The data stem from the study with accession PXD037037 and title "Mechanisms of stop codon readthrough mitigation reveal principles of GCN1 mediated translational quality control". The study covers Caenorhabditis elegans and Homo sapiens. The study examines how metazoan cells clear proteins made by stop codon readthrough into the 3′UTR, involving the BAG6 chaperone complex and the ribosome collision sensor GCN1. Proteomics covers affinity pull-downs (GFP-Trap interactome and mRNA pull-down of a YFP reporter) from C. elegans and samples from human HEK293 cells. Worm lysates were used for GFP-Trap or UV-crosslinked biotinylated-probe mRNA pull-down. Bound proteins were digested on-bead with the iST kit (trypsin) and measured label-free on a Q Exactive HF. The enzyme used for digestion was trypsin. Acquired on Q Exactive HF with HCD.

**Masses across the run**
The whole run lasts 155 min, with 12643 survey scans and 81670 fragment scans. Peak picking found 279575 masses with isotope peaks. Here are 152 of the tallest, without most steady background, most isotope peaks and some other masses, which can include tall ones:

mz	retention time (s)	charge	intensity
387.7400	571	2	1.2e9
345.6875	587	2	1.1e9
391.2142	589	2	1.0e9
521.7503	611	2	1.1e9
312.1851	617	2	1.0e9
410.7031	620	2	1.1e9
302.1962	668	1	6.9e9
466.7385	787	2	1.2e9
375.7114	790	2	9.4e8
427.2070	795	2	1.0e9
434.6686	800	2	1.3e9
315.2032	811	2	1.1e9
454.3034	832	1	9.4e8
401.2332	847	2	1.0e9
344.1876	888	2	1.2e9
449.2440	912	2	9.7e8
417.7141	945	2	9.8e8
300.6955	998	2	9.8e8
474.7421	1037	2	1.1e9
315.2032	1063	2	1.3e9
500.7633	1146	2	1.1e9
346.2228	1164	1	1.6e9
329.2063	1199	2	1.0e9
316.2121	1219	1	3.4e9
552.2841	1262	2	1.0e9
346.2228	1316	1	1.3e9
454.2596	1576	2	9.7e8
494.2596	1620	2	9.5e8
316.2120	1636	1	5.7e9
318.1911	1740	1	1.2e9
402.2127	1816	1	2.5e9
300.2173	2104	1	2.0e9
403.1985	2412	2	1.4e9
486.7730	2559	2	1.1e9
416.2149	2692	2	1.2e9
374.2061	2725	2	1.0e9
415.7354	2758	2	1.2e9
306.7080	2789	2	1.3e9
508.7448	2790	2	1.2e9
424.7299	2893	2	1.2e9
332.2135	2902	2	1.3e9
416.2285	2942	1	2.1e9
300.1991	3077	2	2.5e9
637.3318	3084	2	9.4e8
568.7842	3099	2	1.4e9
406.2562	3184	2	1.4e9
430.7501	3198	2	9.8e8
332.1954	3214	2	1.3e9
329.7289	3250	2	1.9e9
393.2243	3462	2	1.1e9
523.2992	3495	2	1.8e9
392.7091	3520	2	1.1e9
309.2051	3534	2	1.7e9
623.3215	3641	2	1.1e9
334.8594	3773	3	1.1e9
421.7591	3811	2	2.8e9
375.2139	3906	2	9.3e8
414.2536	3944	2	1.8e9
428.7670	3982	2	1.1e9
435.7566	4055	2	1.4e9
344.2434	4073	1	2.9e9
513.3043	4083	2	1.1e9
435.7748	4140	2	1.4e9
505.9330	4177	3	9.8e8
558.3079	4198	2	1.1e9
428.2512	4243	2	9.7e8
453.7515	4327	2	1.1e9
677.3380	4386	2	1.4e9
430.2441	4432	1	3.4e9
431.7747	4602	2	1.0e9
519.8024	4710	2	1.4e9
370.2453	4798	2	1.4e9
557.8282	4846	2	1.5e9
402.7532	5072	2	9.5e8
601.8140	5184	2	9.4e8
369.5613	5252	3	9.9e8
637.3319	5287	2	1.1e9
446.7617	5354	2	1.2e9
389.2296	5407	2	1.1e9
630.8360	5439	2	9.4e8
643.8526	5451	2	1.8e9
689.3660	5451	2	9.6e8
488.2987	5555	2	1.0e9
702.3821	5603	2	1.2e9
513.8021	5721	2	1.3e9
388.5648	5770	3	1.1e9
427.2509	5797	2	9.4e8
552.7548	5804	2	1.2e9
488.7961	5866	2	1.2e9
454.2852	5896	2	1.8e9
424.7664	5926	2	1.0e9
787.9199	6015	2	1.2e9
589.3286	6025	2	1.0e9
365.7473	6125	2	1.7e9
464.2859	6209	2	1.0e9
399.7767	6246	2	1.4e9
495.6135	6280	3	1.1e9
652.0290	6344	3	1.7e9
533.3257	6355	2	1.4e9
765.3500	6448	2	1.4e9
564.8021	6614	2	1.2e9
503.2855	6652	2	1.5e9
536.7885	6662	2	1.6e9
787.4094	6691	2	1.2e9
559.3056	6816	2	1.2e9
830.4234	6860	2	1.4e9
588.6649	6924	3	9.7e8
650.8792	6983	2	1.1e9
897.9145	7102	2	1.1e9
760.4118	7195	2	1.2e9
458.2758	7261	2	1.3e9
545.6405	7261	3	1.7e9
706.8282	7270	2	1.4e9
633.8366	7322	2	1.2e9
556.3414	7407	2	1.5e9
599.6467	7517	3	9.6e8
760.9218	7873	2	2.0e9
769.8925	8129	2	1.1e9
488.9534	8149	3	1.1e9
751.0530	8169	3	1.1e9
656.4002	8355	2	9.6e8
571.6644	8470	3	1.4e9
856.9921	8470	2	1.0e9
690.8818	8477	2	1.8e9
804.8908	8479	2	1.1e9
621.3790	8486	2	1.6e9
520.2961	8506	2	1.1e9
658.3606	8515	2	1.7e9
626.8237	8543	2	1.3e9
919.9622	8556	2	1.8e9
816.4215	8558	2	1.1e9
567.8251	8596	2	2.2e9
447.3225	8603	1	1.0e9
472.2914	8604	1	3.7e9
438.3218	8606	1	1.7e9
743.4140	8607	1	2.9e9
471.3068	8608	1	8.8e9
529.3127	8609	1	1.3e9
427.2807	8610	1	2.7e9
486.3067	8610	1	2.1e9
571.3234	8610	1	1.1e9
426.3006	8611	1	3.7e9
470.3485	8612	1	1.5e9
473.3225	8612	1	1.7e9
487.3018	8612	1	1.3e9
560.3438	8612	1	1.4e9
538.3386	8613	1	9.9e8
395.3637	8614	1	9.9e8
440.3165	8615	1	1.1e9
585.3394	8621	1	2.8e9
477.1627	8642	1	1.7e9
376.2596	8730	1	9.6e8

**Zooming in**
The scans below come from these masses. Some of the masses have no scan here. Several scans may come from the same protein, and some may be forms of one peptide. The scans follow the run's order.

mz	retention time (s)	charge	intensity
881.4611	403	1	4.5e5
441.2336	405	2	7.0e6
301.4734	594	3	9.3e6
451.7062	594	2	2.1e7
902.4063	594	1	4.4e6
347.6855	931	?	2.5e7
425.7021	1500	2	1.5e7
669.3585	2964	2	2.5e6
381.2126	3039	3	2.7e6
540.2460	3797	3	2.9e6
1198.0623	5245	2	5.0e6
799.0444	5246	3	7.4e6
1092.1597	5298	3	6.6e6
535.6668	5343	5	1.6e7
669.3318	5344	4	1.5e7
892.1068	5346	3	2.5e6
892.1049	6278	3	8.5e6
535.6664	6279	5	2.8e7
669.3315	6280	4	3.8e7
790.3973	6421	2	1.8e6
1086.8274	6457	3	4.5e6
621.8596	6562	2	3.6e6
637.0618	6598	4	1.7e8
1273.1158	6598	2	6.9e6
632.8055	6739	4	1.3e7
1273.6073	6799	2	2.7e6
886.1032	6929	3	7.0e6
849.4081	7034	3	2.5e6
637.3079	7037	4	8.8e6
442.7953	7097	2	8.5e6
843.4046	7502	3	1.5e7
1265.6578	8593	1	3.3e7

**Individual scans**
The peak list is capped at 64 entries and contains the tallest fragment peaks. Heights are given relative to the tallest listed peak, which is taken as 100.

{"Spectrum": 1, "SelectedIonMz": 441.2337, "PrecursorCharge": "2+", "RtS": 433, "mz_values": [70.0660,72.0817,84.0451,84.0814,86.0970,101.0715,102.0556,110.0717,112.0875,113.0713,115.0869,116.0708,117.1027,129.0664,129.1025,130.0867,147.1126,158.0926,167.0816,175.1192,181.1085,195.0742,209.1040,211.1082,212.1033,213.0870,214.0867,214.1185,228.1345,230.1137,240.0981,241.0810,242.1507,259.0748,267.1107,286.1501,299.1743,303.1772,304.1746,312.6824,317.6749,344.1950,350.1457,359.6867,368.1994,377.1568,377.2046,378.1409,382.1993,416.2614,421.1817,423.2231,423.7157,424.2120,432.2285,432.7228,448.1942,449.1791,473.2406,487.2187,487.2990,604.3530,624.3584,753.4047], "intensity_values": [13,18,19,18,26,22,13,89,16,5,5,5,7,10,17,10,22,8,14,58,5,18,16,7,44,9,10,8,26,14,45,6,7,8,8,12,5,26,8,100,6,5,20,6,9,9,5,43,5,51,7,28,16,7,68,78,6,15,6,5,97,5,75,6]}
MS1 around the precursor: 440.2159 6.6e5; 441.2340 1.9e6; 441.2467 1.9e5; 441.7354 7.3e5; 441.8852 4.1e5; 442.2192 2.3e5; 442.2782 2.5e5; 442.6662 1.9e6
Fragment matches: 175.1192 -> y1 +R; 303.1772 -> y2 +Q; 416.2614 -> y3 +L; 487.2990 -> y4 +A; 624.3584 -> y5 +H; 312.6824 -> y5++; 753.4047 -> y6 +E; 377.2046 -> y6++; 158.0926 -> y1-NH3; 286.1501 -> y2-NH3; 368.1994 -> y6-H2O++; 240.0981 -> b2-H2O; 241.0810 -> b2-NH3; 377.1568 -> b3-H2O; 378.1409 -> b3-NH3; 448.1942 -> b4-H2O; 449.1791 -> b4-NH3; 101.0715 -> a1; 230.1137 -> a2; 432.2285 -> precursor-H2O++; 432.7228 -> precursor-NH3++; 181.1085 -> int HA-CO; 209.1040 -> int HA; 242.1507 -> int LQ; 267.1107 -> int EH; 84.0451 -> imm. E-H2O; 86.0970 -> imm. L/I; 102.0556 -> imm. E; 110.0717 -> imm. H; 112.0875 -> imm. R-NH3
Putative peptide: QEHALQR (prob. 0.99)

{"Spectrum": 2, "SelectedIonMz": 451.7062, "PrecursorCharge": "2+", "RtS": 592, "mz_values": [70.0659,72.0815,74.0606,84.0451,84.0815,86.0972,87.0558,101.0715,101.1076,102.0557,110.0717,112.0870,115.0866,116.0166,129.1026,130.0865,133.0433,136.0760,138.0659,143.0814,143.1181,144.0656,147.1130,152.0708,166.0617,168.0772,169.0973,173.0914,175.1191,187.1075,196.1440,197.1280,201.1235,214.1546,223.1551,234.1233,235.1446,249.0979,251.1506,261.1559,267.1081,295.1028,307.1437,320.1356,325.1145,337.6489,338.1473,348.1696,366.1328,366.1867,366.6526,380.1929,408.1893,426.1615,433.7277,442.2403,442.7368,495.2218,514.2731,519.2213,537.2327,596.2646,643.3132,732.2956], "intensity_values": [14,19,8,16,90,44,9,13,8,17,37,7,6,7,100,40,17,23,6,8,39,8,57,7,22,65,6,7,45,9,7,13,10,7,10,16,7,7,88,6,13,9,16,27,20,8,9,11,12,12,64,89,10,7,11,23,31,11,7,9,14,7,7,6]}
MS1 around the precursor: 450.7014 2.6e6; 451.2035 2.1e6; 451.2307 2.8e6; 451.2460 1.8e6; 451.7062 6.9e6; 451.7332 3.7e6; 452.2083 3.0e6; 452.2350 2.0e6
Fragment matches: 147.1130 -> y1 +K; 307.1437 -> y2 +C[Carbamidomethyl]; 408.1893 -> y3 +T; 267.1081 -> b2 +Q[Deamidated]H; 380.1929 -> b3 +I; 495.2218 -> b4 +D; 596.2646 -> b5 +T; 129.1026 -> y1-H2O; 130.0865 -> y1-NH3; 249.0979 -> b2-H2O; 102.0557 -> a1; 74.0606 -> imm. T; 84.0815 -> imm. K-NH3; 86.0972 -> imm. L/I; 101.1076 -> imm. K; 110.0717 -> imm. H; 133.0433 -> imm. C(cam)
Putative peptide: Q[Deamidated]HIDTC[Carbamidomethyl]K (prob. 0.95)

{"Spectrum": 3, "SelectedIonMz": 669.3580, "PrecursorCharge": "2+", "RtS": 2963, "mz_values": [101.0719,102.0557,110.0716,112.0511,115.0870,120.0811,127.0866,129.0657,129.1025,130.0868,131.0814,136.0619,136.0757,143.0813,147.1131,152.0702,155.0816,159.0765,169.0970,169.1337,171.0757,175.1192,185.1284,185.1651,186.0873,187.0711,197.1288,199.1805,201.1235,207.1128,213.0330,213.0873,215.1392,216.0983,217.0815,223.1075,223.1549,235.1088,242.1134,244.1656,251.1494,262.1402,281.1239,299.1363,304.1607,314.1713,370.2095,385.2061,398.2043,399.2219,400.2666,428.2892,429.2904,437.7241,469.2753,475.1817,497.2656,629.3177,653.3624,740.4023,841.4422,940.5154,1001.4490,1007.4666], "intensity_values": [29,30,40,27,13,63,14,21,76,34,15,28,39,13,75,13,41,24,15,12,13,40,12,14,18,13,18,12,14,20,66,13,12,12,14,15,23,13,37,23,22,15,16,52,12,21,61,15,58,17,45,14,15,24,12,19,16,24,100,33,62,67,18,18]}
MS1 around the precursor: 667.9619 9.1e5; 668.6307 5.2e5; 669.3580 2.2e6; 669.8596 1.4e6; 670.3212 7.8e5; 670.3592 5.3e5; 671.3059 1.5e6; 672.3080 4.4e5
Fragment matches: 147.1131 -> y1 +K; 244.1656 -> y2 +P; 653.3624 -> y7; 841.4422 -> y9 +TS; 940.5154 -> y10 +V; 155.0816 -> b2 +PG; 242.1134 -> b3 +S; 299.1363 -> b4 +G; 398.2043 -> b5 +V; 129.1025 -> y1-H2O; 130.0868 -> y1-NH3; 281.1239 -> b4-H2O; 127.0866 -> a2; 370.2095 -> a5; 216.0983 -> int TGG; 385.2061 -> int VTSP
Putative peptide: PGSGVVTSPPTGGPK (prob. 0.99)

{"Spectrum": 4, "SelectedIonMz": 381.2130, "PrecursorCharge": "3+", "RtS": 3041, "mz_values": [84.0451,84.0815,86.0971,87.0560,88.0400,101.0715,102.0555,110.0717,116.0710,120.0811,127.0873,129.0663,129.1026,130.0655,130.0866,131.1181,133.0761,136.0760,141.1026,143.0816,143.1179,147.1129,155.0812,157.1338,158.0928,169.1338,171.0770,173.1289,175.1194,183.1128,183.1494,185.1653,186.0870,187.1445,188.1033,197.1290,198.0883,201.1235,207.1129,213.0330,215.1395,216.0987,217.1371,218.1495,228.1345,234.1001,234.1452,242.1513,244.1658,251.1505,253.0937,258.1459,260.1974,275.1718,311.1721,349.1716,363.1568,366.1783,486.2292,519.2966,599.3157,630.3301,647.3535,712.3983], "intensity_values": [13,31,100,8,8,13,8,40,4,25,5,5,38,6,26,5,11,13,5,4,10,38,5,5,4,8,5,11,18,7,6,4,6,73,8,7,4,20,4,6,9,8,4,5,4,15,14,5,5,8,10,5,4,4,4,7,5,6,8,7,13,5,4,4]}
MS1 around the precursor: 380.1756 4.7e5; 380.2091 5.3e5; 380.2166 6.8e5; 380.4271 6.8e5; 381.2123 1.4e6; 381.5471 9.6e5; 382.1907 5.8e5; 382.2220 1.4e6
Fragment matches: 147.1129 -> y1 +K; 234.1452 -> y2 +S; 349.1716 -> y3 +D; 486.2292 -> y4 +H; 599.3157 -> y5 +L; 712.3983 -> y6 +I; 215.1395 -> b2 +TL; 129.1026 -> y1-H2O; 130.0866 -> y1-NH3; 197.1290 -> b2-H2O; 311.1721 -> b3-H2O; 187.1445 -> a2; 188.1033 -> int NT-CO; 198.0883 -> int NT-H2O; 216.0987 -> int NT; 228.1345 -> int LN; 251.1505 -> int LH; 253.0937 -> int HD; 366.1783 -> int LHD; 84.0815 -> imm. K-NH3; 86.0971 -> imm. L/I; 87.0560 -> imm. N; 88.0400 -> imm. D; 110.0717 -> imm. H
Putative peptide: TLNTILHDSK (prob. 0.99)

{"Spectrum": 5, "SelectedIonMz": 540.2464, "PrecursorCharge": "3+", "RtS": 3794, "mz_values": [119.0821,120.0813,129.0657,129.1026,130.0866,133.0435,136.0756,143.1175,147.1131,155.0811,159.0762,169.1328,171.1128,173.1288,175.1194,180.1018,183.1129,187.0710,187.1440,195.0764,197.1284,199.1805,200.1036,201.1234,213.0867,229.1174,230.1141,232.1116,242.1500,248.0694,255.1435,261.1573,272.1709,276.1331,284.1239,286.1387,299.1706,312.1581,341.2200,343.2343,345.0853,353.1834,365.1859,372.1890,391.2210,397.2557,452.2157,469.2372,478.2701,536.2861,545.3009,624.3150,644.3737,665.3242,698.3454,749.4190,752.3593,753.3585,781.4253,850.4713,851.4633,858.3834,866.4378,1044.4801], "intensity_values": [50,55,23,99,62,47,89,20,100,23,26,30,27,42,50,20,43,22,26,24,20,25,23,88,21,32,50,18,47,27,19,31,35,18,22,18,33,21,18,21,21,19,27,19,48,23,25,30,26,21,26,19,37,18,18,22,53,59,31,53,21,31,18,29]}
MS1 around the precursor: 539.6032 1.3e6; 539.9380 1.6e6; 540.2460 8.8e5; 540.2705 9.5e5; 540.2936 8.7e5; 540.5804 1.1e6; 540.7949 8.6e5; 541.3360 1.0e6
Fragment matches: 147.1131 -> y1 +K; 397.2557 -> y3 +HI; 698.3454 -> y6 +ADD; 858.3834 -> y7 +C[Carbamidomethyl]; 1044.4801 -> y9 +SV; 229.1174 -> b2 +LD; 129.1026 -> y1-H2O; 130.0866 -> y1-NH3; 201.1234 -> a2; 133.0435 -> imm. C(cam)
Putative peptide: LDSC[Carbamidomethyl]VSVC[Carbamidomethyl]ADDHIK (prob. 0.90)

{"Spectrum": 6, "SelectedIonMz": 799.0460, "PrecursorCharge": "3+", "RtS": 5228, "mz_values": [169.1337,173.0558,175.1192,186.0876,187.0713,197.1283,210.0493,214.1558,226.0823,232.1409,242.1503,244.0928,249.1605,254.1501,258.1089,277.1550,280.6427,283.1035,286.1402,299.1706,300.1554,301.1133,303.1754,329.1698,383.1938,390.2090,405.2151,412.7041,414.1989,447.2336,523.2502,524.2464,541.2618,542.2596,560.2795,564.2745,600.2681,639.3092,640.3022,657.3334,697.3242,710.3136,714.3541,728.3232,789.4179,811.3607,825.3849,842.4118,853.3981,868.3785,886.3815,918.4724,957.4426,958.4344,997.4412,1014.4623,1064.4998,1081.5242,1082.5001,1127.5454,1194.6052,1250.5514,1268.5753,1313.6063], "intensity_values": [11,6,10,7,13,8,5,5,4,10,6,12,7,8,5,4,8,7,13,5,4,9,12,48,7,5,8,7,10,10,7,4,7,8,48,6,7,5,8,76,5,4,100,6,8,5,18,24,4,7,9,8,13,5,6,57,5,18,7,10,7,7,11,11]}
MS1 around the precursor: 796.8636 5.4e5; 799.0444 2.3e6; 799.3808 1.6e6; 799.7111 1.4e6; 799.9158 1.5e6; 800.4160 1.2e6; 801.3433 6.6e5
Fragment matches: 175.1192 -> y1 +R; 232.1409 -> y2 +G; 303.1754 -> y3 +A; 390.2090 -> y4 +S; 447.2336 -> y5 +G; 560.2795 -> y6 +P[Oxidation]; 280.6427 -> y6++; 657.3334 -> y7 +P; 329.1698 -> y7++; 714.3541 -> y8 +G; 842.4118 -> y9 +Q; 957.4426 -> y10 +D; 1014.4623 -> y11 +G; 1127.5454 -> y12 +I; 564.2745 -> y12++; 1313.6063 -> y14 +GE; 242.1503 -> b3 +GAL; 299.1706 -> b4 +G; 414.1989 -> b5 +D; 542.2596 -> b6 +Q; 728.3232 -> b8 +GE; 886.3815 -> b10 +TG; 1082.5001 -> b12 +PV; 1268.5753 -> b14 +GE; 640.3022 -> y7-NH3; 697.3242 -> y8-NH3; 825.3849 -> y9-NH3; 412.7041 -> y9-H2O++; 997.4412 -> y11-NH3; 524.2464 -> b6-H2O; 710.3136 -> b8-H2O; 811.3607 -> b9-H2O; 868.3785 -> b10-H2O; 1064.4998 -> b12-H2O; 214.1558 -> a3; 169.1337 -> int PV-CO; 173.0558 -> int GD; 186.0876 -> int QG; 187.0713 -> int GE; 197.1283 -> int PV; 244.0928 -> int DQ; 254.1501 -> int GPV; 258.1089 -> int P[Oxidation]GS; 286.1402 -> int LGD; 300.1554 -> int GEI; 301.1133 -> int GDQ; 383.1938 -> int PVGE
Putative peptide: GALGDQGETGPVGEIGDQGPP[Oxidation]GSAGR (prob. 0.90)

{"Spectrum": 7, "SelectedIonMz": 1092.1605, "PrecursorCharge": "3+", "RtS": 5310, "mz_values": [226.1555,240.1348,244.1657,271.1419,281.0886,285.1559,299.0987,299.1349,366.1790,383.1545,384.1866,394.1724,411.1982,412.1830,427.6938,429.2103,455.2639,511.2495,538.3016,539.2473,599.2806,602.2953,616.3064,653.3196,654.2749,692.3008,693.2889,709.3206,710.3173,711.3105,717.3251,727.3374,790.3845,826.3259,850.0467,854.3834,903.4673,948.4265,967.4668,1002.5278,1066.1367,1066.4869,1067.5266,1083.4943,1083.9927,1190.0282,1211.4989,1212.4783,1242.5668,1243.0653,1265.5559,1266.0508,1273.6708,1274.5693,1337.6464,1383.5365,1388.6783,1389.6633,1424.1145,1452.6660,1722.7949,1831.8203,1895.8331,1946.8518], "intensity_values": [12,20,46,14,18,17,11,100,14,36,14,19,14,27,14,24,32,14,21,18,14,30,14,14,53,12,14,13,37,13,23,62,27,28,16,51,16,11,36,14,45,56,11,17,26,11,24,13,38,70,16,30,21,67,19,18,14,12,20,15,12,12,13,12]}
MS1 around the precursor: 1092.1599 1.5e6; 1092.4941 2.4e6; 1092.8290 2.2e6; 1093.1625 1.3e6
Fragment matches: 244.1657 -> y2 +PK; 455.2639 -> y4 +PN; 602.2953 -> y5 +M[Oxidation]; 717.3251 -> y6 +D; 854.3834 -> y7 +H; 427.6938 -> y7++; 967.4668 -> y8 +I; 1337.6464 -> y12; 1452.6660 -> y13 +D; 1722.7949 -> y16 +NGV; 1083.4943 -> y21++; 1274.5693 -> y25++; 429.2103 -> b5; 599.2806 -> b7 +P[Oxidation]G; 727.3374 -> b8 +Q; 226.1555 -> y2-H2O; 538.3016 -> y5-CH4SO; 790.3845 -> y7-CH4SO; 903.4673 -> y8-CH4SO; 1388.6783 -> y13-CH4SO; 1242.5668 -> y25-CH4SO++; 1266.0508 -> y25-NH3++; 240.1348 -> b3-H2O; 411.1982 -> b5-H2O; 412.1830 -> b5-NH3; 709.3206 -> b8-H2O; 710.3173 -> b8-NH3; 271.1419 -> int NGV; 285.1559 -> int LGN; 299.1349 -> int P[Oxidation]GQ; 366.1790 -> int IHD; 383.1545 -> int P[Oxidation]GPD; 539.2473 -> int P[Oxidation]GPDGV; 1083.9927 -> y21++ 13C; 1243.0653 -> y25-CH4SO++ 13C
Putative peptide: GSLGNP[Oxidation]GQP[Oxidation]GPDGVDGDNGVDGDVVIHDM[Oxidation]PNPK (prob. 0.35)

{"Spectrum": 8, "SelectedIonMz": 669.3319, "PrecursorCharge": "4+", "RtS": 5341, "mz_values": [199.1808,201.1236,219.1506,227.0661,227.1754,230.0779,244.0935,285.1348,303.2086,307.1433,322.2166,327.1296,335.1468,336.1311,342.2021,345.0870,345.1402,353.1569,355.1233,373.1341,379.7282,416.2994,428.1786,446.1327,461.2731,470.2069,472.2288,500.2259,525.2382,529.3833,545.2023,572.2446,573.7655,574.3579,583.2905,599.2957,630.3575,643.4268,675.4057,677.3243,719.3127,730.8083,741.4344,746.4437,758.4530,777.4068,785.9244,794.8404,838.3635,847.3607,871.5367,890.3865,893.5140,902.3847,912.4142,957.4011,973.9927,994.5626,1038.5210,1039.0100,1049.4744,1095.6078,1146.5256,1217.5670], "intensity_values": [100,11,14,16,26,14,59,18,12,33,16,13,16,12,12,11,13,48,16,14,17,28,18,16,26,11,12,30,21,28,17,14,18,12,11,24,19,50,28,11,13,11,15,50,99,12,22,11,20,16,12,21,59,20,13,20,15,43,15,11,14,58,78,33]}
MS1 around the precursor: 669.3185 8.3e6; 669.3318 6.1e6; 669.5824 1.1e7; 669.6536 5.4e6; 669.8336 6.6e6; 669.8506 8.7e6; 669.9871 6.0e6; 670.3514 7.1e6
Fragment matches: 416.2994 -> y3 +LRK; 529.3833 -> y4 +L; 643.4268 -> y5 +N; 322.2166 -> y5++; 758.4530 -> y6 +N[Deamidated]; 379.7282 -> y6++; 871.5367 -> y7 +I; 785.9244 -> y13++; 973.9927 -> y17++; 1038.5210 -> y18++ +E; 353.1569 -> b3 +TNH; 500.2259 -> b4 +F; 599.2957 -> b5 +V; 957.4011 -> b9; 838.3635 -> b15++; 902.3847 -> b16++ +Q; 741.4344 -> y6-NH3; 777.4068 -> y13-NH3++; 335.1468 -> b3-H2O; 336.1311 -> b3-NH3; 470.2069 -> b9-H2O++; 572.2446 -> b11-H2O++; 472.2288 -> a4; 230.0779 -> int GGD; 244.0935 -> int EGG; 355.1233 -> int EDQ-H2O; 373.1341 -> int EDQ
Putative peptide: TNHFVEGGDFGNREDQIN[Deamidated]NLLRK (prob. 0.98)

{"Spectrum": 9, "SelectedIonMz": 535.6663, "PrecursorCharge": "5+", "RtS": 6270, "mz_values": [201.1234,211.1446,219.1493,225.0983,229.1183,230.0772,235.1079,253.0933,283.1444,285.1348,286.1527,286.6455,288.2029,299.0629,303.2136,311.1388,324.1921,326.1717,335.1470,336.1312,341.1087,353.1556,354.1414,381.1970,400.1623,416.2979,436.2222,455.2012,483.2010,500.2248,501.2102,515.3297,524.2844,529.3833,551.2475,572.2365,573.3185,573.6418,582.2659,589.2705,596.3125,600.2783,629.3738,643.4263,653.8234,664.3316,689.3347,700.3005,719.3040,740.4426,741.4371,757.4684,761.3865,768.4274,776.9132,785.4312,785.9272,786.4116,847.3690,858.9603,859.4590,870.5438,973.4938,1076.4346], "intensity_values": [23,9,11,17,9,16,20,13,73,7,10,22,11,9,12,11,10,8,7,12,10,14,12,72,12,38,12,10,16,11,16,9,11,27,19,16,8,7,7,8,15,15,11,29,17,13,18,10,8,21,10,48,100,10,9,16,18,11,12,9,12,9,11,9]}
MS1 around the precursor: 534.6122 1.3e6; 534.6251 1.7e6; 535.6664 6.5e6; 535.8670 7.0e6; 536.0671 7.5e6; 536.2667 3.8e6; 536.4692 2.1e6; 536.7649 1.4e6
Same neutral mass as scan 8, at another charge, but 15 min later. A modification may sit on another residue here, which would move the fragments between the two sites. Shared peaks include scan 8's y3, y4 and y5.
Fragment matches: 303.2136 -> y2 +RK; 416.2979 -> y3 +L; 529.3833 -> y4 +L; 643.4263 -> y5 +N; 757.4684 -> y6 +N; 785.4312 -> y13++; 858.9603 -> y14++ +F; 973.4938 -> y17++ +GGD; 354.1414 -> b3 +TN[Deamidated]H; 501.2102 -> b4 +F; 600.2783 -> b5 +V; 740.4426 -> y6-NH3; 776.9132 -> y13-NH3++; 336.1312 -> b3-H2O; 483.2010 -> b4-H2O; 582.2659 -> b5-H2O; 230.0772 -> int GGD; 400.1623 -> int N[Deamidated]HF; 785.9272 -> y13++ 13C; 859.4590 -> y14++ 13C
Putative peptide: TN[Deamidated]HFVEGGDFGNREDQINNLLRK (prob. 0.90)

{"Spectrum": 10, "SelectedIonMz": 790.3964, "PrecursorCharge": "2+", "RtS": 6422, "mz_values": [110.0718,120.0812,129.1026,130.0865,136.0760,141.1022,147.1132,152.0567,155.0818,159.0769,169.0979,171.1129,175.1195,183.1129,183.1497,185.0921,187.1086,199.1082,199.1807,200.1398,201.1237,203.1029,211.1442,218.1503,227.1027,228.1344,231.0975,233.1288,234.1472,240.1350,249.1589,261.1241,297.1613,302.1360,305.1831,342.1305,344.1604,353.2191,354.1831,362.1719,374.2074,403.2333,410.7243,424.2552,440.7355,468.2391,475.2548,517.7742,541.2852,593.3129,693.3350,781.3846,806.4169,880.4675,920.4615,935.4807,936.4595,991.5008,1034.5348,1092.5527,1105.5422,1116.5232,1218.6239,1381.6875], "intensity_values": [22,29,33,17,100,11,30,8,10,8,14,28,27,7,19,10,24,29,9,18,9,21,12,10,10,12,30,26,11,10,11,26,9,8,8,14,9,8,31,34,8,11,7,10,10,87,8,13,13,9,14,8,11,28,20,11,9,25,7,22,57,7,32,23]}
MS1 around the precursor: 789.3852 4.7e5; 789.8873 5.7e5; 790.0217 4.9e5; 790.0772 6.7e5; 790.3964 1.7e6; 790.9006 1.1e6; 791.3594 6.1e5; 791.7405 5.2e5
Fragment matches: 175.1195 -> y1 +R; 693.3350 -> y5; 806.4169 -> y6 +I; 920.4615 -> y7 +N; 991.5008 -> y8 +A; 1105.5422 -> y9 +N; 1218.6239 -> y10 +L; 1381.6875 -> y11 +Y; 199.1082 -> b2 +TP; 362.1719 -> b3 +Y; 475.2548 -> b4 +L; 344.1604 -> b3-H2O; 171.1129 -> a2; 374.2074 -> int PYL; 120.0812 -> imm. F; 136.0760 -> imm. Y
Putative peptide: TPYLNANINEFQR (prob. 0.99)

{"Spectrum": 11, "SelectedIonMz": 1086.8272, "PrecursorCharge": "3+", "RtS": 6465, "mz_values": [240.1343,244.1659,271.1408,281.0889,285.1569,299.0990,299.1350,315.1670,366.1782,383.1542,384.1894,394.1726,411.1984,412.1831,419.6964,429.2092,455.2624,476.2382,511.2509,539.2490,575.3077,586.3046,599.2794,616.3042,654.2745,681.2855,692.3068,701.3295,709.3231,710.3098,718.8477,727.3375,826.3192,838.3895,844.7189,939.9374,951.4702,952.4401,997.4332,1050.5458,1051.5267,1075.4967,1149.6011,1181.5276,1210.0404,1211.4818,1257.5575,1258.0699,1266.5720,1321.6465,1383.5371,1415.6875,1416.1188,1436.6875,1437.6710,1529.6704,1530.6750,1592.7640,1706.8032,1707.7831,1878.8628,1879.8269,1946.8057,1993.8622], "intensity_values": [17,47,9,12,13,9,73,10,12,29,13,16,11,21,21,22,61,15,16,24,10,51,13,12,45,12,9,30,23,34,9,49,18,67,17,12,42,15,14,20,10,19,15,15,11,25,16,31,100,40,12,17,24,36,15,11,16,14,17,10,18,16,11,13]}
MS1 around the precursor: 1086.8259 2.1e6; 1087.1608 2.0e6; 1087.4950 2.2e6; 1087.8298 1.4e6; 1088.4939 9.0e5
Fragment matches: 244.1659 -> y2 +PK; 455.2624 -> y4 +PN; 586.3046 -> y5 +M; 701.3295 -> y6 +D; 838.3895 -> y7 +H; 419.6964 -> y7++; 951.4702 -> y8 +I; 476.2382 -> y8++; 1050.5458 -> y9 +V; 1149.6011 -> y10 +V; 575.3077 -> y10++; 1321.6465 -> y12 +GD; 1436.6875 -> y13 +D; 718.8477 -> y13++; 1592.7640 -> y15 +GV; 1706.8032 -> y16 +N; 1878.8628 -> y18 +GD; 939.9374 -> y18++; 1075.4967 -> y21++ +GVD; 1181.5276 -> y23++ +PD; 1210.0404 -> y24++ +G; 1266.5720 -> y25++ +P[Oxidation]; 315.1670 -> b4; 429.2092 -> b5 +N; 599.2794 -> b7 +P[Oxidation]G; 727.3375 -> b8 +Q; 1257.5575 -> y25-H2O++; 1258.0699 -> y25-NH3++; 240.1343 -> b3-H2O; 411.1984 -> b5-H2O; 412.1831 -> b5-NH3; 709.3231 -> b8-H2O; 710.3098 -> b8-NH3; 271.1408 -> int NGV; 285.1569 -> int LGN; 299.1350 -> int P[Oxidation]GQ; 366.1782 -> int IHD; 383.1542 -> int P[Oxidation]GPD; 539.2490 -> int P[Oxidation]GPDGV
Putative peptide: GSLGNP[Oxidation]GQP[Oxidation]GPDGVDGDNGVDGDVVIHDMPNPK (prob. 0.75)

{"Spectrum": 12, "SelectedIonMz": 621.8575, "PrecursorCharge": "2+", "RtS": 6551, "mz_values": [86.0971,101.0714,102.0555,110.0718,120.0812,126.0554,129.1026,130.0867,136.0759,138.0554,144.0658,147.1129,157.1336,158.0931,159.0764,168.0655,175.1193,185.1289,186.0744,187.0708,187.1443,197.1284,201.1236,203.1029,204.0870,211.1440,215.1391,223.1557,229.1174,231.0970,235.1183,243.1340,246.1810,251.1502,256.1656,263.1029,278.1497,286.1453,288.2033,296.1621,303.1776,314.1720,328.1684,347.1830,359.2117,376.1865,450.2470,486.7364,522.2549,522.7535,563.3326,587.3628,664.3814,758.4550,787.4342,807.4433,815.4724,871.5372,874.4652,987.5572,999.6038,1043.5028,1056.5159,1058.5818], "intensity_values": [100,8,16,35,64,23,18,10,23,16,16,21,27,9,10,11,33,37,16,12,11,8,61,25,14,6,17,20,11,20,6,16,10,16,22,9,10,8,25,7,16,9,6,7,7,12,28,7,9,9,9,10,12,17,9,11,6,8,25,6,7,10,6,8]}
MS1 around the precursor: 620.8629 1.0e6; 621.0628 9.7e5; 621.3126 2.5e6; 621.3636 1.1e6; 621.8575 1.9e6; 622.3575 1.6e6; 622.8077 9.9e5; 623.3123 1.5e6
Fragment matches: 175.1193 -> y1 +R; 288.2033 -> y2 +L; 787.4342 -> y7; 874.4652 -> y8 +S; 987.5572 -> y9 +I; 1058.5818 -> y10 +A; 185.1289 -> b2 +IA; 256.1656 -> b3 +A; 158.0931 -> y1-NH3; 157.1336 -> a2; 86.0971 -> imm. L/I
Putative peptide: IAAISSSPLDLR (prob. 0.99)

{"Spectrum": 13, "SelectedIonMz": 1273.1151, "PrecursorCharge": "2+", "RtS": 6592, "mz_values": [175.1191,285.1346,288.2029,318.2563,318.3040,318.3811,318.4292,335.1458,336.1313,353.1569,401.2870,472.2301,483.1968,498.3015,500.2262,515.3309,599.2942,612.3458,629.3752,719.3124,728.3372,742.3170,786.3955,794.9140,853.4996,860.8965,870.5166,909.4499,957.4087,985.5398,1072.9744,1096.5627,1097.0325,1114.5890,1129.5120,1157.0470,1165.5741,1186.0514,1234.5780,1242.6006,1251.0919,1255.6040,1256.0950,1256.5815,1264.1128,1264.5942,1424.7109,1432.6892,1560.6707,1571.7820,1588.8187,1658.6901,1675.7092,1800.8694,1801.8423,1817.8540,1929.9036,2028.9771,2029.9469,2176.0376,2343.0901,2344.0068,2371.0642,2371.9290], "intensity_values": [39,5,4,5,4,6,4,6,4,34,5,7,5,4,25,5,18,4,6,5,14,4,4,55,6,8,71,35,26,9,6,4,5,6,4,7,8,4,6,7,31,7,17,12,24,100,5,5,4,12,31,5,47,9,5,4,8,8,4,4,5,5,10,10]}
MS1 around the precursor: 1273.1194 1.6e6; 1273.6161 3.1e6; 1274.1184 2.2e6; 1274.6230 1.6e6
Relative to scan 8, the neutral mass is about 129.08 Da lighter. Shared peaks include scan 8's b3, b4, b5 and b9. Shifted by that mass, divided by the ion's charge: scan 8's y6 to 629.3752 (y5 here), y17++ to 909.4499 (y16++ here).
Fragment matches: 175.1191 -> y1 +R; 288.2029 -> y2 +L; 401.2870 -> y3 +L; 515.3309 -> y4 +N; 629.3752 -> y5 +N; 870.5166 -> y7 +QI; 985.5398 -> y8 +D; 1114.5890 -> y9 +E; 1588.8187 -> y13; 794.9140 -> y13++; 909.4499 -> y16++ +GGD; 1097.0325 -> y19++ +FVE; 1165.5741 -> y20++ +H; 353.1569 -> b3 +TNH; 500.2262 -> b4 +F; 599.2942 -> b5 +V; 728.3372 -> b6 +E; 957.4087 -> b9 +GGD; 1560.6707 -> b14; 1675.7092 -> b15 +D; 1072.9744 -> b19++; 1129.5120 -> b20++ +L; 1186.0514 -> b21++ +L; 498.3015 -> y4-NH3; 612.3458 -> y5-NH3; 1571.7820 -> y13-NH3; 786.3955 -> y13-NH3++; 1800.8694 -> y16-NH3; 1929.9036 -> y17-NH3; 2028.9771 -> y18-NH3; 2176.0376 -> y19-NH3; 1157.0470 -> y20-NH3++; 335.1458 -> b3-H2O; 336.1313 -> b3-NH3; 483.1968 -> b4-NH3; 1658.6901 -> b15-NH3; 472.2301 -> a4; 1264.1128 -> precursor-H2O++; 1264.5942 -> precursor-NH3++; 285.1346 -> int HF
Putative peptide: TNHFVEGGDFGNREDQINNLLR (prob. 0.99)

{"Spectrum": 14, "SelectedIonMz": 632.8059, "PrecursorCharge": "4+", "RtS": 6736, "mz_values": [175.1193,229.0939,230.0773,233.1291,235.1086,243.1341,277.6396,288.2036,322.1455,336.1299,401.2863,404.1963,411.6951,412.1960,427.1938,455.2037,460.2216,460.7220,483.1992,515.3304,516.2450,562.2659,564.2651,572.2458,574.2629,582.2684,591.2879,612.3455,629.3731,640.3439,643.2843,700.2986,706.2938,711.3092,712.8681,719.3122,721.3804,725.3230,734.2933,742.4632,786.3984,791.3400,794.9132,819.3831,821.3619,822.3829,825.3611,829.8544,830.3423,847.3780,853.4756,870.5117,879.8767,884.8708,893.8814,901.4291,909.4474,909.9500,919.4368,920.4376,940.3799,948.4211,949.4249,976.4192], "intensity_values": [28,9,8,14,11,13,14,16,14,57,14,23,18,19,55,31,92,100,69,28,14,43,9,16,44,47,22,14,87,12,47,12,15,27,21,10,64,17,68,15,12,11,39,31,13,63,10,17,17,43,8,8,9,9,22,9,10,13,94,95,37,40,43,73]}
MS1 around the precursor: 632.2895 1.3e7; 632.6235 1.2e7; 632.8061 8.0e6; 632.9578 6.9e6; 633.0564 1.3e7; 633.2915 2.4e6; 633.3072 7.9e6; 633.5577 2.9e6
Against scan 13, the neutral mass is about 17.02 Da lighter. The peaks in common include scan 13's y1, y2, y3, y4, y5, y7, y13++ and y16++. Moved by the same mass: scan 13's b3 to 336.1299, b4 to 483.1992, b5 to 582.2684, b6 to 711.3092, b9 to 940.3799.
Fragment matches: 175.1193 -> y1 +R; 288.2036 -> y2 +L; 401.2863 -> y3 +L; 515.3304 -> y4 +N; 629.3731 -> y5 +N; 742.4632 -> y6 +I; 870.5117 -> y7 +Q; 721.3804 -> y12++; 794.9132 -> y13++ +F; 909.4474 -> y16++ +GGD; 336.1299 -> b3 +TN[Ammonia-loss]H; 483.1992 -> b4 +F; 582.2684 -> b5 +V; 711.3092 -> b6 +E; 825.3611 -> b8 +GG; 940.3799 -> b9 +D; 829.8544 -> b15++; 893.8814 -> b16++ +Q; 612.3455 -> y5-NH3; 712.8681 -> y12-NH3++; 786.3984 -> y13-NH3++; 884.8708 -> b16-H2O++; 455.2037 -> a4; 230.0773 -> int GGD; 909.9500 -> y16++ 13C
Putative peptide: TN[Ammonia-loss]HFVEGGDFGNREDQINNLLR (prob. 0.70)

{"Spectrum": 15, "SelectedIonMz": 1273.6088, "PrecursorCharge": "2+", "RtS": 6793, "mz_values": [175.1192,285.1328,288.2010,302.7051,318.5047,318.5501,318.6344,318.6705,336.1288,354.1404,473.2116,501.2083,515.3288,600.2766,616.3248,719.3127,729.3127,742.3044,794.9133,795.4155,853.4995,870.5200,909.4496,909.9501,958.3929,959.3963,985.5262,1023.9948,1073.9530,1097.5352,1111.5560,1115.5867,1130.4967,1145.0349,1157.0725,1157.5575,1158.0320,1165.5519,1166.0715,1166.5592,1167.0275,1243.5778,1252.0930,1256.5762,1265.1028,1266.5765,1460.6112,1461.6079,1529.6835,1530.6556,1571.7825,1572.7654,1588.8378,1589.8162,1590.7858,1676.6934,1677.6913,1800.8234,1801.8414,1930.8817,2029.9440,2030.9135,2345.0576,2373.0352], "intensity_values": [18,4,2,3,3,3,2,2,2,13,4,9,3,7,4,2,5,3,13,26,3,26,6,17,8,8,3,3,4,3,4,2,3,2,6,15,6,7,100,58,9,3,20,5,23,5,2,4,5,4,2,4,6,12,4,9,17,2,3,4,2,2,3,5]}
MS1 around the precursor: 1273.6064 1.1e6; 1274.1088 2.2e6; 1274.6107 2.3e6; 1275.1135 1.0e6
Relative to scan 13, this peptide measures about 0.99 Da heavier. Recurring here: that scan's y2, y4, y7, y8, y13, y13++, y16++ and y20++. Shifted by that mass: that scan's b3 to 354.1404, b4 to 501.2083, b5 to 600.2766, b6 to 729.3127, b9 to 958.3929.
Fragment matches: 175.1192 -> y1 +R; 288.2010 -> y2 +L; 515.3288 -> y4 +NL; 870.5200 -> y7 +QIN; 985.5262 -> y8 +D; 1588.8378 -> y13; 794.9133 -> y13++; 909.4496 -> y16++ +GGD; 1165.5519 -> y20++; 354.1404 -> b3 +TN[Deamidated]H; 501.2083 -> b4 +F; 600.2766 -> b5 +V; 729.3127 -> b6 +E; 958.3929 -> b9 +GGD; 1676.6934 -> b15; 853.4995 -> y7-NH3; 1571.7825 -> y13-NH3; 1157.0725 -> y20-NH3++; 336.1288 -> b3-H2O; 473.2116 -> a4; 1265.1028 -> precursor-NH3++; 959.3963 -> b9 13C; 1677.6913 -> b15 13C
Putative peptide: TN[Deamidated]HFVEGGDFGNREDQINNLLR (prob. 0.95)

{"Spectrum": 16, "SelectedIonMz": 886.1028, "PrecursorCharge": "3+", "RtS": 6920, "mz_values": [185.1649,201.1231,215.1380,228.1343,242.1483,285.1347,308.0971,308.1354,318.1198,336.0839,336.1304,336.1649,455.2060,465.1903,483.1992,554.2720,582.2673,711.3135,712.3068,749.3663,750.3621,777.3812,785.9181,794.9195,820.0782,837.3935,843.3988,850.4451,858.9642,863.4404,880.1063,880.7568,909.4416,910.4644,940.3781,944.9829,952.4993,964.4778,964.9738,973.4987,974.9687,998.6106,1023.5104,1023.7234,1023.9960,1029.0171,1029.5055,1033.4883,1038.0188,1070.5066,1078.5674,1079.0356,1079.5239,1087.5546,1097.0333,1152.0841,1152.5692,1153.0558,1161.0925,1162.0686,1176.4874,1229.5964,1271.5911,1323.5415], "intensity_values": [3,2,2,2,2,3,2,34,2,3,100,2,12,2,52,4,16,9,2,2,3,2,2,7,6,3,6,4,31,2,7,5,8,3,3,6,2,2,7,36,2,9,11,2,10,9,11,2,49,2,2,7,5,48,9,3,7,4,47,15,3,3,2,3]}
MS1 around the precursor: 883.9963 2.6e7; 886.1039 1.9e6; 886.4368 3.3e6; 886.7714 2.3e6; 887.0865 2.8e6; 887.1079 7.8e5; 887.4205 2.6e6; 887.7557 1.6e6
Fragment matches: 998.6106 -> y8; 858.9642 -> y14++; 944.9829 -> y16++ +GD; 973.4987 -> y17++ +G; 1038.0188 -> y18++ +E; 1087.5546 -> y19++ +V; 1161.0925 -> y20++ +F; 820.0782 -> y21+++ +H; 336.1304 -> b3 +TN[Ammonia-loss]H; 483.1992 -> b4 +F; 582.2673 -> b5 +V; 711.3135 -> b6 +E; 940.3781 -> b9 +GGD; 850.4451 -> y14-NH3++; 964.4778 -> y17-H2O++; 964.9738 -> y17-NH3++; 1029.0171 -> y18-H2O++; 1029.5055 -> y18-NH3++; 1079.0356 -> y19-NH3++; 1152.0841 -> y20-H2O++; 1152.5692 -> y20-NH3++; 318.1198 -> b3-H2O; 465.1903 -> b4-H2O; 308.1354 -> a3; 455.2060 -> a4; 554.2720 -> a5; 880.1063 -> precursor-H2O+++; 228.1343 -> int IN; 242.1483 -> int QI; 285.1347 -> int HF
Putative peptide: TN[Ammonia-loss]HFVEGGDFGNREDQINNLLRK (prob. 0.40)

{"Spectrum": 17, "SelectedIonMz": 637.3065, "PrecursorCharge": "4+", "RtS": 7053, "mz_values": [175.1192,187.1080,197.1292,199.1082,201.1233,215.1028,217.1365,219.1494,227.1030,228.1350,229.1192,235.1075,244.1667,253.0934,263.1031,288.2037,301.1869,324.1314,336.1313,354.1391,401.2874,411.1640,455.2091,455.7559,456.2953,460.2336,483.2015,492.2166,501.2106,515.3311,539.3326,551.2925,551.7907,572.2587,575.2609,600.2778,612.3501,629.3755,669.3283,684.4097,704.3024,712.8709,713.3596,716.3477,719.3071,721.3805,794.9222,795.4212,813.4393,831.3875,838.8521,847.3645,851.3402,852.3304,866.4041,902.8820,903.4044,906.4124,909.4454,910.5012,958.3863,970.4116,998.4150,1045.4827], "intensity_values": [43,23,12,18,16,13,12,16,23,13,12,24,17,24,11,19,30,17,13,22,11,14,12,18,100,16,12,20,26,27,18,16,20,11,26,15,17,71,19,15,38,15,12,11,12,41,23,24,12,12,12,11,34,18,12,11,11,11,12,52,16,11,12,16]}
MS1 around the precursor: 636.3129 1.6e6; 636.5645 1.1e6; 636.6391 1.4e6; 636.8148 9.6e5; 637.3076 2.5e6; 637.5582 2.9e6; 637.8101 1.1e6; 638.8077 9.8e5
The same neutral mass as scan 15, in a different charge state, but 4 min later. Recurring here: scan 15's b4, b5, b9, y1, y2, y4, y13++ and y16++.
Fragment matches: 175.1192 -> y1 +R; 288.2037 -> y2 +L; 401.2874 -> y3 +L; 515.3311 -> y4 +N; 629.3755 -> y5 +N; 721.3805 -> y12++; 794.9222 -> y13++ +F; 909.4454 -> y16++ +GGD; 354.1391 -> b3 +TN[Deamidated]H; 501.2106 -> b4 +F; 600.2778 -> b5 +V; 958.3863 -> b9; 838.8521 -> b15++; 902.8820 -> b16++ +Q; 612.3501 -> y5-NH3; 712.8709 -> y12-NH3++; 336.1313 -> b3-H2O; 483.2015 -> b4-H2O; 795.4212 -> y13++ 13C
Putative peptide: TN[Deamidated]HFVEGGDFGNREDQINNLLR (prob. 0.95)

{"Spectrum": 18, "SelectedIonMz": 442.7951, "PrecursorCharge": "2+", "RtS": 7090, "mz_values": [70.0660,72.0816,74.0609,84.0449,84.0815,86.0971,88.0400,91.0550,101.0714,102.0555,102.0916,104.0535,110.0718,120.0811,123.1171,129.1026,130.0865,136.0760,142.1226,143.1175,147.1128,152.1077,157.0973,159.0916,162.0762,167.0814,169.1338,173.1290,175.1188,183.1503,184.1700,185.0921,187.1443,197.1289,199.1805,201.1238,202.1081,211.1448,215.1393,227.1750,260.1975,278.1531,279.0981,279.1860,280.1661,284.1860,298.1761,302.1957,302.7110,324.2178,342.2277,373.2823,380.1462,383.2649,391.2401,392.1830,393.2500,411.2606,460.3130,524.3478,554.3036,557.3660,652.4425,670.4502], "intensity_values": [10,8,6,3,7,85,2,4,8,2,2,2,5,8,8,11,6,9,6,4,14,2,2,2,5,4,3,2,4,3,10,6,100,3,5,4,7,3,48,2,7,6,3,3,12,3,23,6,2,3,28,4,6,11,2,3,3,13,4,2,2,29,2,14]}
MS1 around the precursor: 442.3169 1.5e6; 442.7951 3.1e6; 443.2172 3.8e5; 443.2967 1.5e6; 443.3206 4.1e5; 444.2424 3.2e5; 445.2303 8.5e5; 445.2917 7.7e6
Fragment matches: 147.1128 -> y1 +K; 260.1975 -> y2 +I; 373.2823 -> y3 +L; 460.3130 -> y4 +S; 557.3660 -> y5 +P; 279.1860 -> y5++; 670.4502 -> y6 +I; 215.1393 -> b2 +TL; 129.1026 -> y1-H2O; 130.0865 -> y1-NH3; 652.4425 -> y6-H2O; 383.2649 -> y7-H2O++; 197.1289 -> b2-H2O; 74.0609 -> a1; 187.1443 -> a2; 157.0973 -> int PS-CO; 167.0814 -> int PS-H2O; 173.1290 -> int SL-CO; 183.1503 -> int IP-CO; 185.0921 -> int PS; 199.1805 -> int LI-CO; 201.1238 -> int SL; 211.1448 -> int IP; 227.1750 -> int LI; 280.1661 -> int IPS-H2O; 298.1761 -> int IPS; 411.2606 -> int LIPS; 70.0660 -> imm. P; 84.0815 -> imm. K-NH3; 86.0971 -> imm. L/I
Putative peptide: TLIPSLIK (prob. 0.99)

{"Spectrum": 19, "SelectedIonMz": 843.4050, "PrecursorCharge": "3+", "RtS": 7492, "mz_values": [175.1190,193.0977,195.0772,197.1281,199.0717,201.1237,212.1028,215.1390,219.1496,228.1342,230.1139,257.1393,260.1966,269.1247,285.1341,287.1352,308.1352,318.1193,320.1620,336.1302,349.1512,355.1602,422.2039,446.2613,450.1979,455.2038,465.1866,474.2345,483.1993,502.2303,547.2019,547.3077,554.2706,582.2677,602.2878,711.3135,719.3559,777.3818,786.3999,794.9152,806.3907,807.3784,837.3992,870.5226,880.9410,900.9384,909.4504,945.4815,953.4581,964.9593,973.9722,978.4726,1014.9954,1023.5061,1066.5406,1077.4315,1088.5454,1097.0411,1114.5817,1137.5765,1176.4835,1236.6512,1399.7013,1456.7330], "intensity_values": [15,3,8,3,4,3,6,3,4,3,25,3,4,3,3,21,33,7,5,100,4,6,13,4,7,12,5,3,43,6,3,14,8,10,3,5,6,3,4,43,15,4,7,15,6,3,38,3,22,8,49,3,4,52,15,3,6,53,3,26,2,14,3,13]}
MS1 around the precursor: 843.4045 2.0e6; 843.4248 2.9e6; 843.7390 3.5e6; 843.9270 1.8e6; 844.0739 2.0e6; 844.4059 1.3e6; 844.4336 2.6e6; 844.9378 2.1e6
Fragment matches: 175.1190 -> y1 +R; 870.5226 -> y7; 1114.5817 -> y9 +ED; 794.9152 -> y13++; 880.9410 -> y15++ +GD; 909.4504 -> y16++ +G; 973.9722 -> y17++ +E; 1023.5061 -> y18++ +V; 1097.0411 -> y19++ +F; 777.3818 -> y20+++ +H; 199.0717 -> b2 +TN[Ammonia-loss]; 336.1302 -> b3 +H; 483.1993 -> b4 +F; 582.2677 -> b5 +V; 711.3135 -> b6 +E; 786.3999 -> y13-NH3++; 900.9384 -> y16-NH3++; 964.9593 -> y17-H2O++; 1014.9954 -> y18-NH3++; 318.1193 -> b3-H2O; 465.1866 -> b4-H2O; 308.1352 -> a3; 455.2038 -> a4; 554.2706 -> a5; 837.3992 -> precursor-H2O+++; 228.1342 -> int IN; 257.1393 -> int HF-CO; 285.1341 -> int HF
Putative peptide: TN[Ammonia-loss]HFVEGGDFGNREDQINNLLR (prob. 0.40)

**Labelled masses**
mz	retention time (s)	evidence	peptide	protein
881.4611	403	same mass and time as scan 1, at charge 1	QEHALQR	Mitochondrial import inner membrane translocase subunit Tim21 (Q9TXR7)
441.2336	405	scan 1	QEHALQR	Mitochondrial import inner membrane translocase subunit Tim21 (Q9TXR7)
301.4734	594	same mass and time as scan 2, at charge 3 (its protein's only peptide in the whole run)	Q[Deamidated]HIDTC[Carbamidomethyl]K	mys-2 (rests on one peptide)
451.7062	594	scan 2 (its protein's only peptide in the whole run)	Q[Deamidated]HIDTC[Carbamidomethyl]K	mys-2 (rests on one peptide)
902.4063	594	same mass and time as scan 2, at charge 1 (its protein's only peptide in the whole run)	Q[Deamidated]HIDTC[Carbamidomethyl]K	mys-2 (rests on one peptide)
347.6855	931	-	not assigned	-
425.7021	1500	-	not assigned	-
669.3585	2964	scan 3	PGSGVVTSPPTGGPK	zyg-9
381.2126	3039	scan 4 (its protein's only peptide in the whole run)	TLNTILHDSK	gmap-1 (rests on one peptide)
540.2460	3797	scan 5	LDSC[Carbamidomethyl]VSVC[Carbamidomethyl]ADDHIK	famh-136
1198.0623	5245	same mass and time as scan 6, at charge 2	GALGDQGETGPVGEIGDQGPP[Oxidation]GSAGR	col-49
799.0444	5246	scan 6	GALGDQGETGPVGEIGDQGPP[Oxidation]GSAGR	col-49
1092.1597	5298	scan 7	GSLGNP[Oxidation]GQP[Oxidation]GPDGVDGDNGVDGDVVIHDM[Oxidation]PNPK (only a guess)	col-49, if the peptide is right
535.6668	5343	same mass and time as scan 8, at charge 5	TNHFVEGGDFGNREDQIN[Deamidated]NLLRK	rpl-7
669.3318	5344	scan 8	TNHFVEGGDFGNREDQIN[Deamidated]NLLRK	rpl-7
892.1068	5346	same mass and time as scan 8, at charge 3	TNHFVEGGDFGNREDQIN[Deamidated]NLLRK	rpl-7
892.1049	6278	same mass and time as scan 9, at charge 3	TN[Deamidated]HFVEGGDFGNREDQINNLLRK	rpl-7
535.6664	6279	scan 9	TN[Deamidated]HFVEGGDFGNREDQINNLLRK	rpl-7
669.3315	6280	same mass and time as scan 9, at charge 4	TN[Deamidated]HFVEGGDFGNREDQINNLLRK	rpl-7
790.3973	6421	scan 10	TPYLNANINEFQR	cyp-34a8
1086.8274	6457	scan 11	GSLGNP[Oxidation]GQP[Oxidation]GPDGVDGDNGVDGDVVIHDMPNPK (uncertain)	col-49, if the peptide is right
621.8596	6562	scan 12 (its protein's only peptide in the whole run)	IAAISSSPLDLR	ptr-2 (rests on one peptide)
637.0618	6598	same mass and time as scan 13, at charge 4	TNHFVEGGDFGNREDQINNLLR	rpl-7
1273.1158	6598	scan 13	TNHFVEGGDFGNREDQINNLLR	rpl-7
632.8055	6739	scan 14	TN[Ammonia-loss]HFVEGGDFGNREDQINNLLR (uncertain)	rpl-7, if the peptide is right
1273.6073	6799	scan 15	TN[Deamidated]HFVEGGDFGNREDQINNLLR	rpl-7
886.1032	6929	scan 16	TN[Ammonia-loss]HFVEGGDFGNREDQINNLLRK (only a guess)	rpl-7, if the peptide is right
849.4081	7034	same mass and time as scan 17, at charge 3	TN[Deamidated]HFVEGGDFGNREDQINNLLR	rpl-7
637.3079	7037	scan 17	TN[Deamidated]HFVEGGDFGNREDQINNLLR	rpl-7
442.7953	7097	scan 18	TLIPSLIK	zyg-9
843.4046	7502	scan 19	TN[Ammonia-loss]HFVEGGDFGNREDQINNLLR (only a guess)	rpl-7, if the peptide is right
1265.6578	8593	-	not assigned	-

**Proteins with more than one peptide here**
- Scans 3 and 18: 2 peptides of Zygote defective protein 9 (zyg-9, G5EEM5). These scans cover residues 463-470 and 869-883 of its 1415 residues.
- Scans 8, 9, 13, 15 and 17: 2 peptides of Large ribosomal subunit protein uL30 (rpl-7, O01802). These scans cover residues 220-242 of its 244 residues. Scans 14, 16 and 19 may belong here too.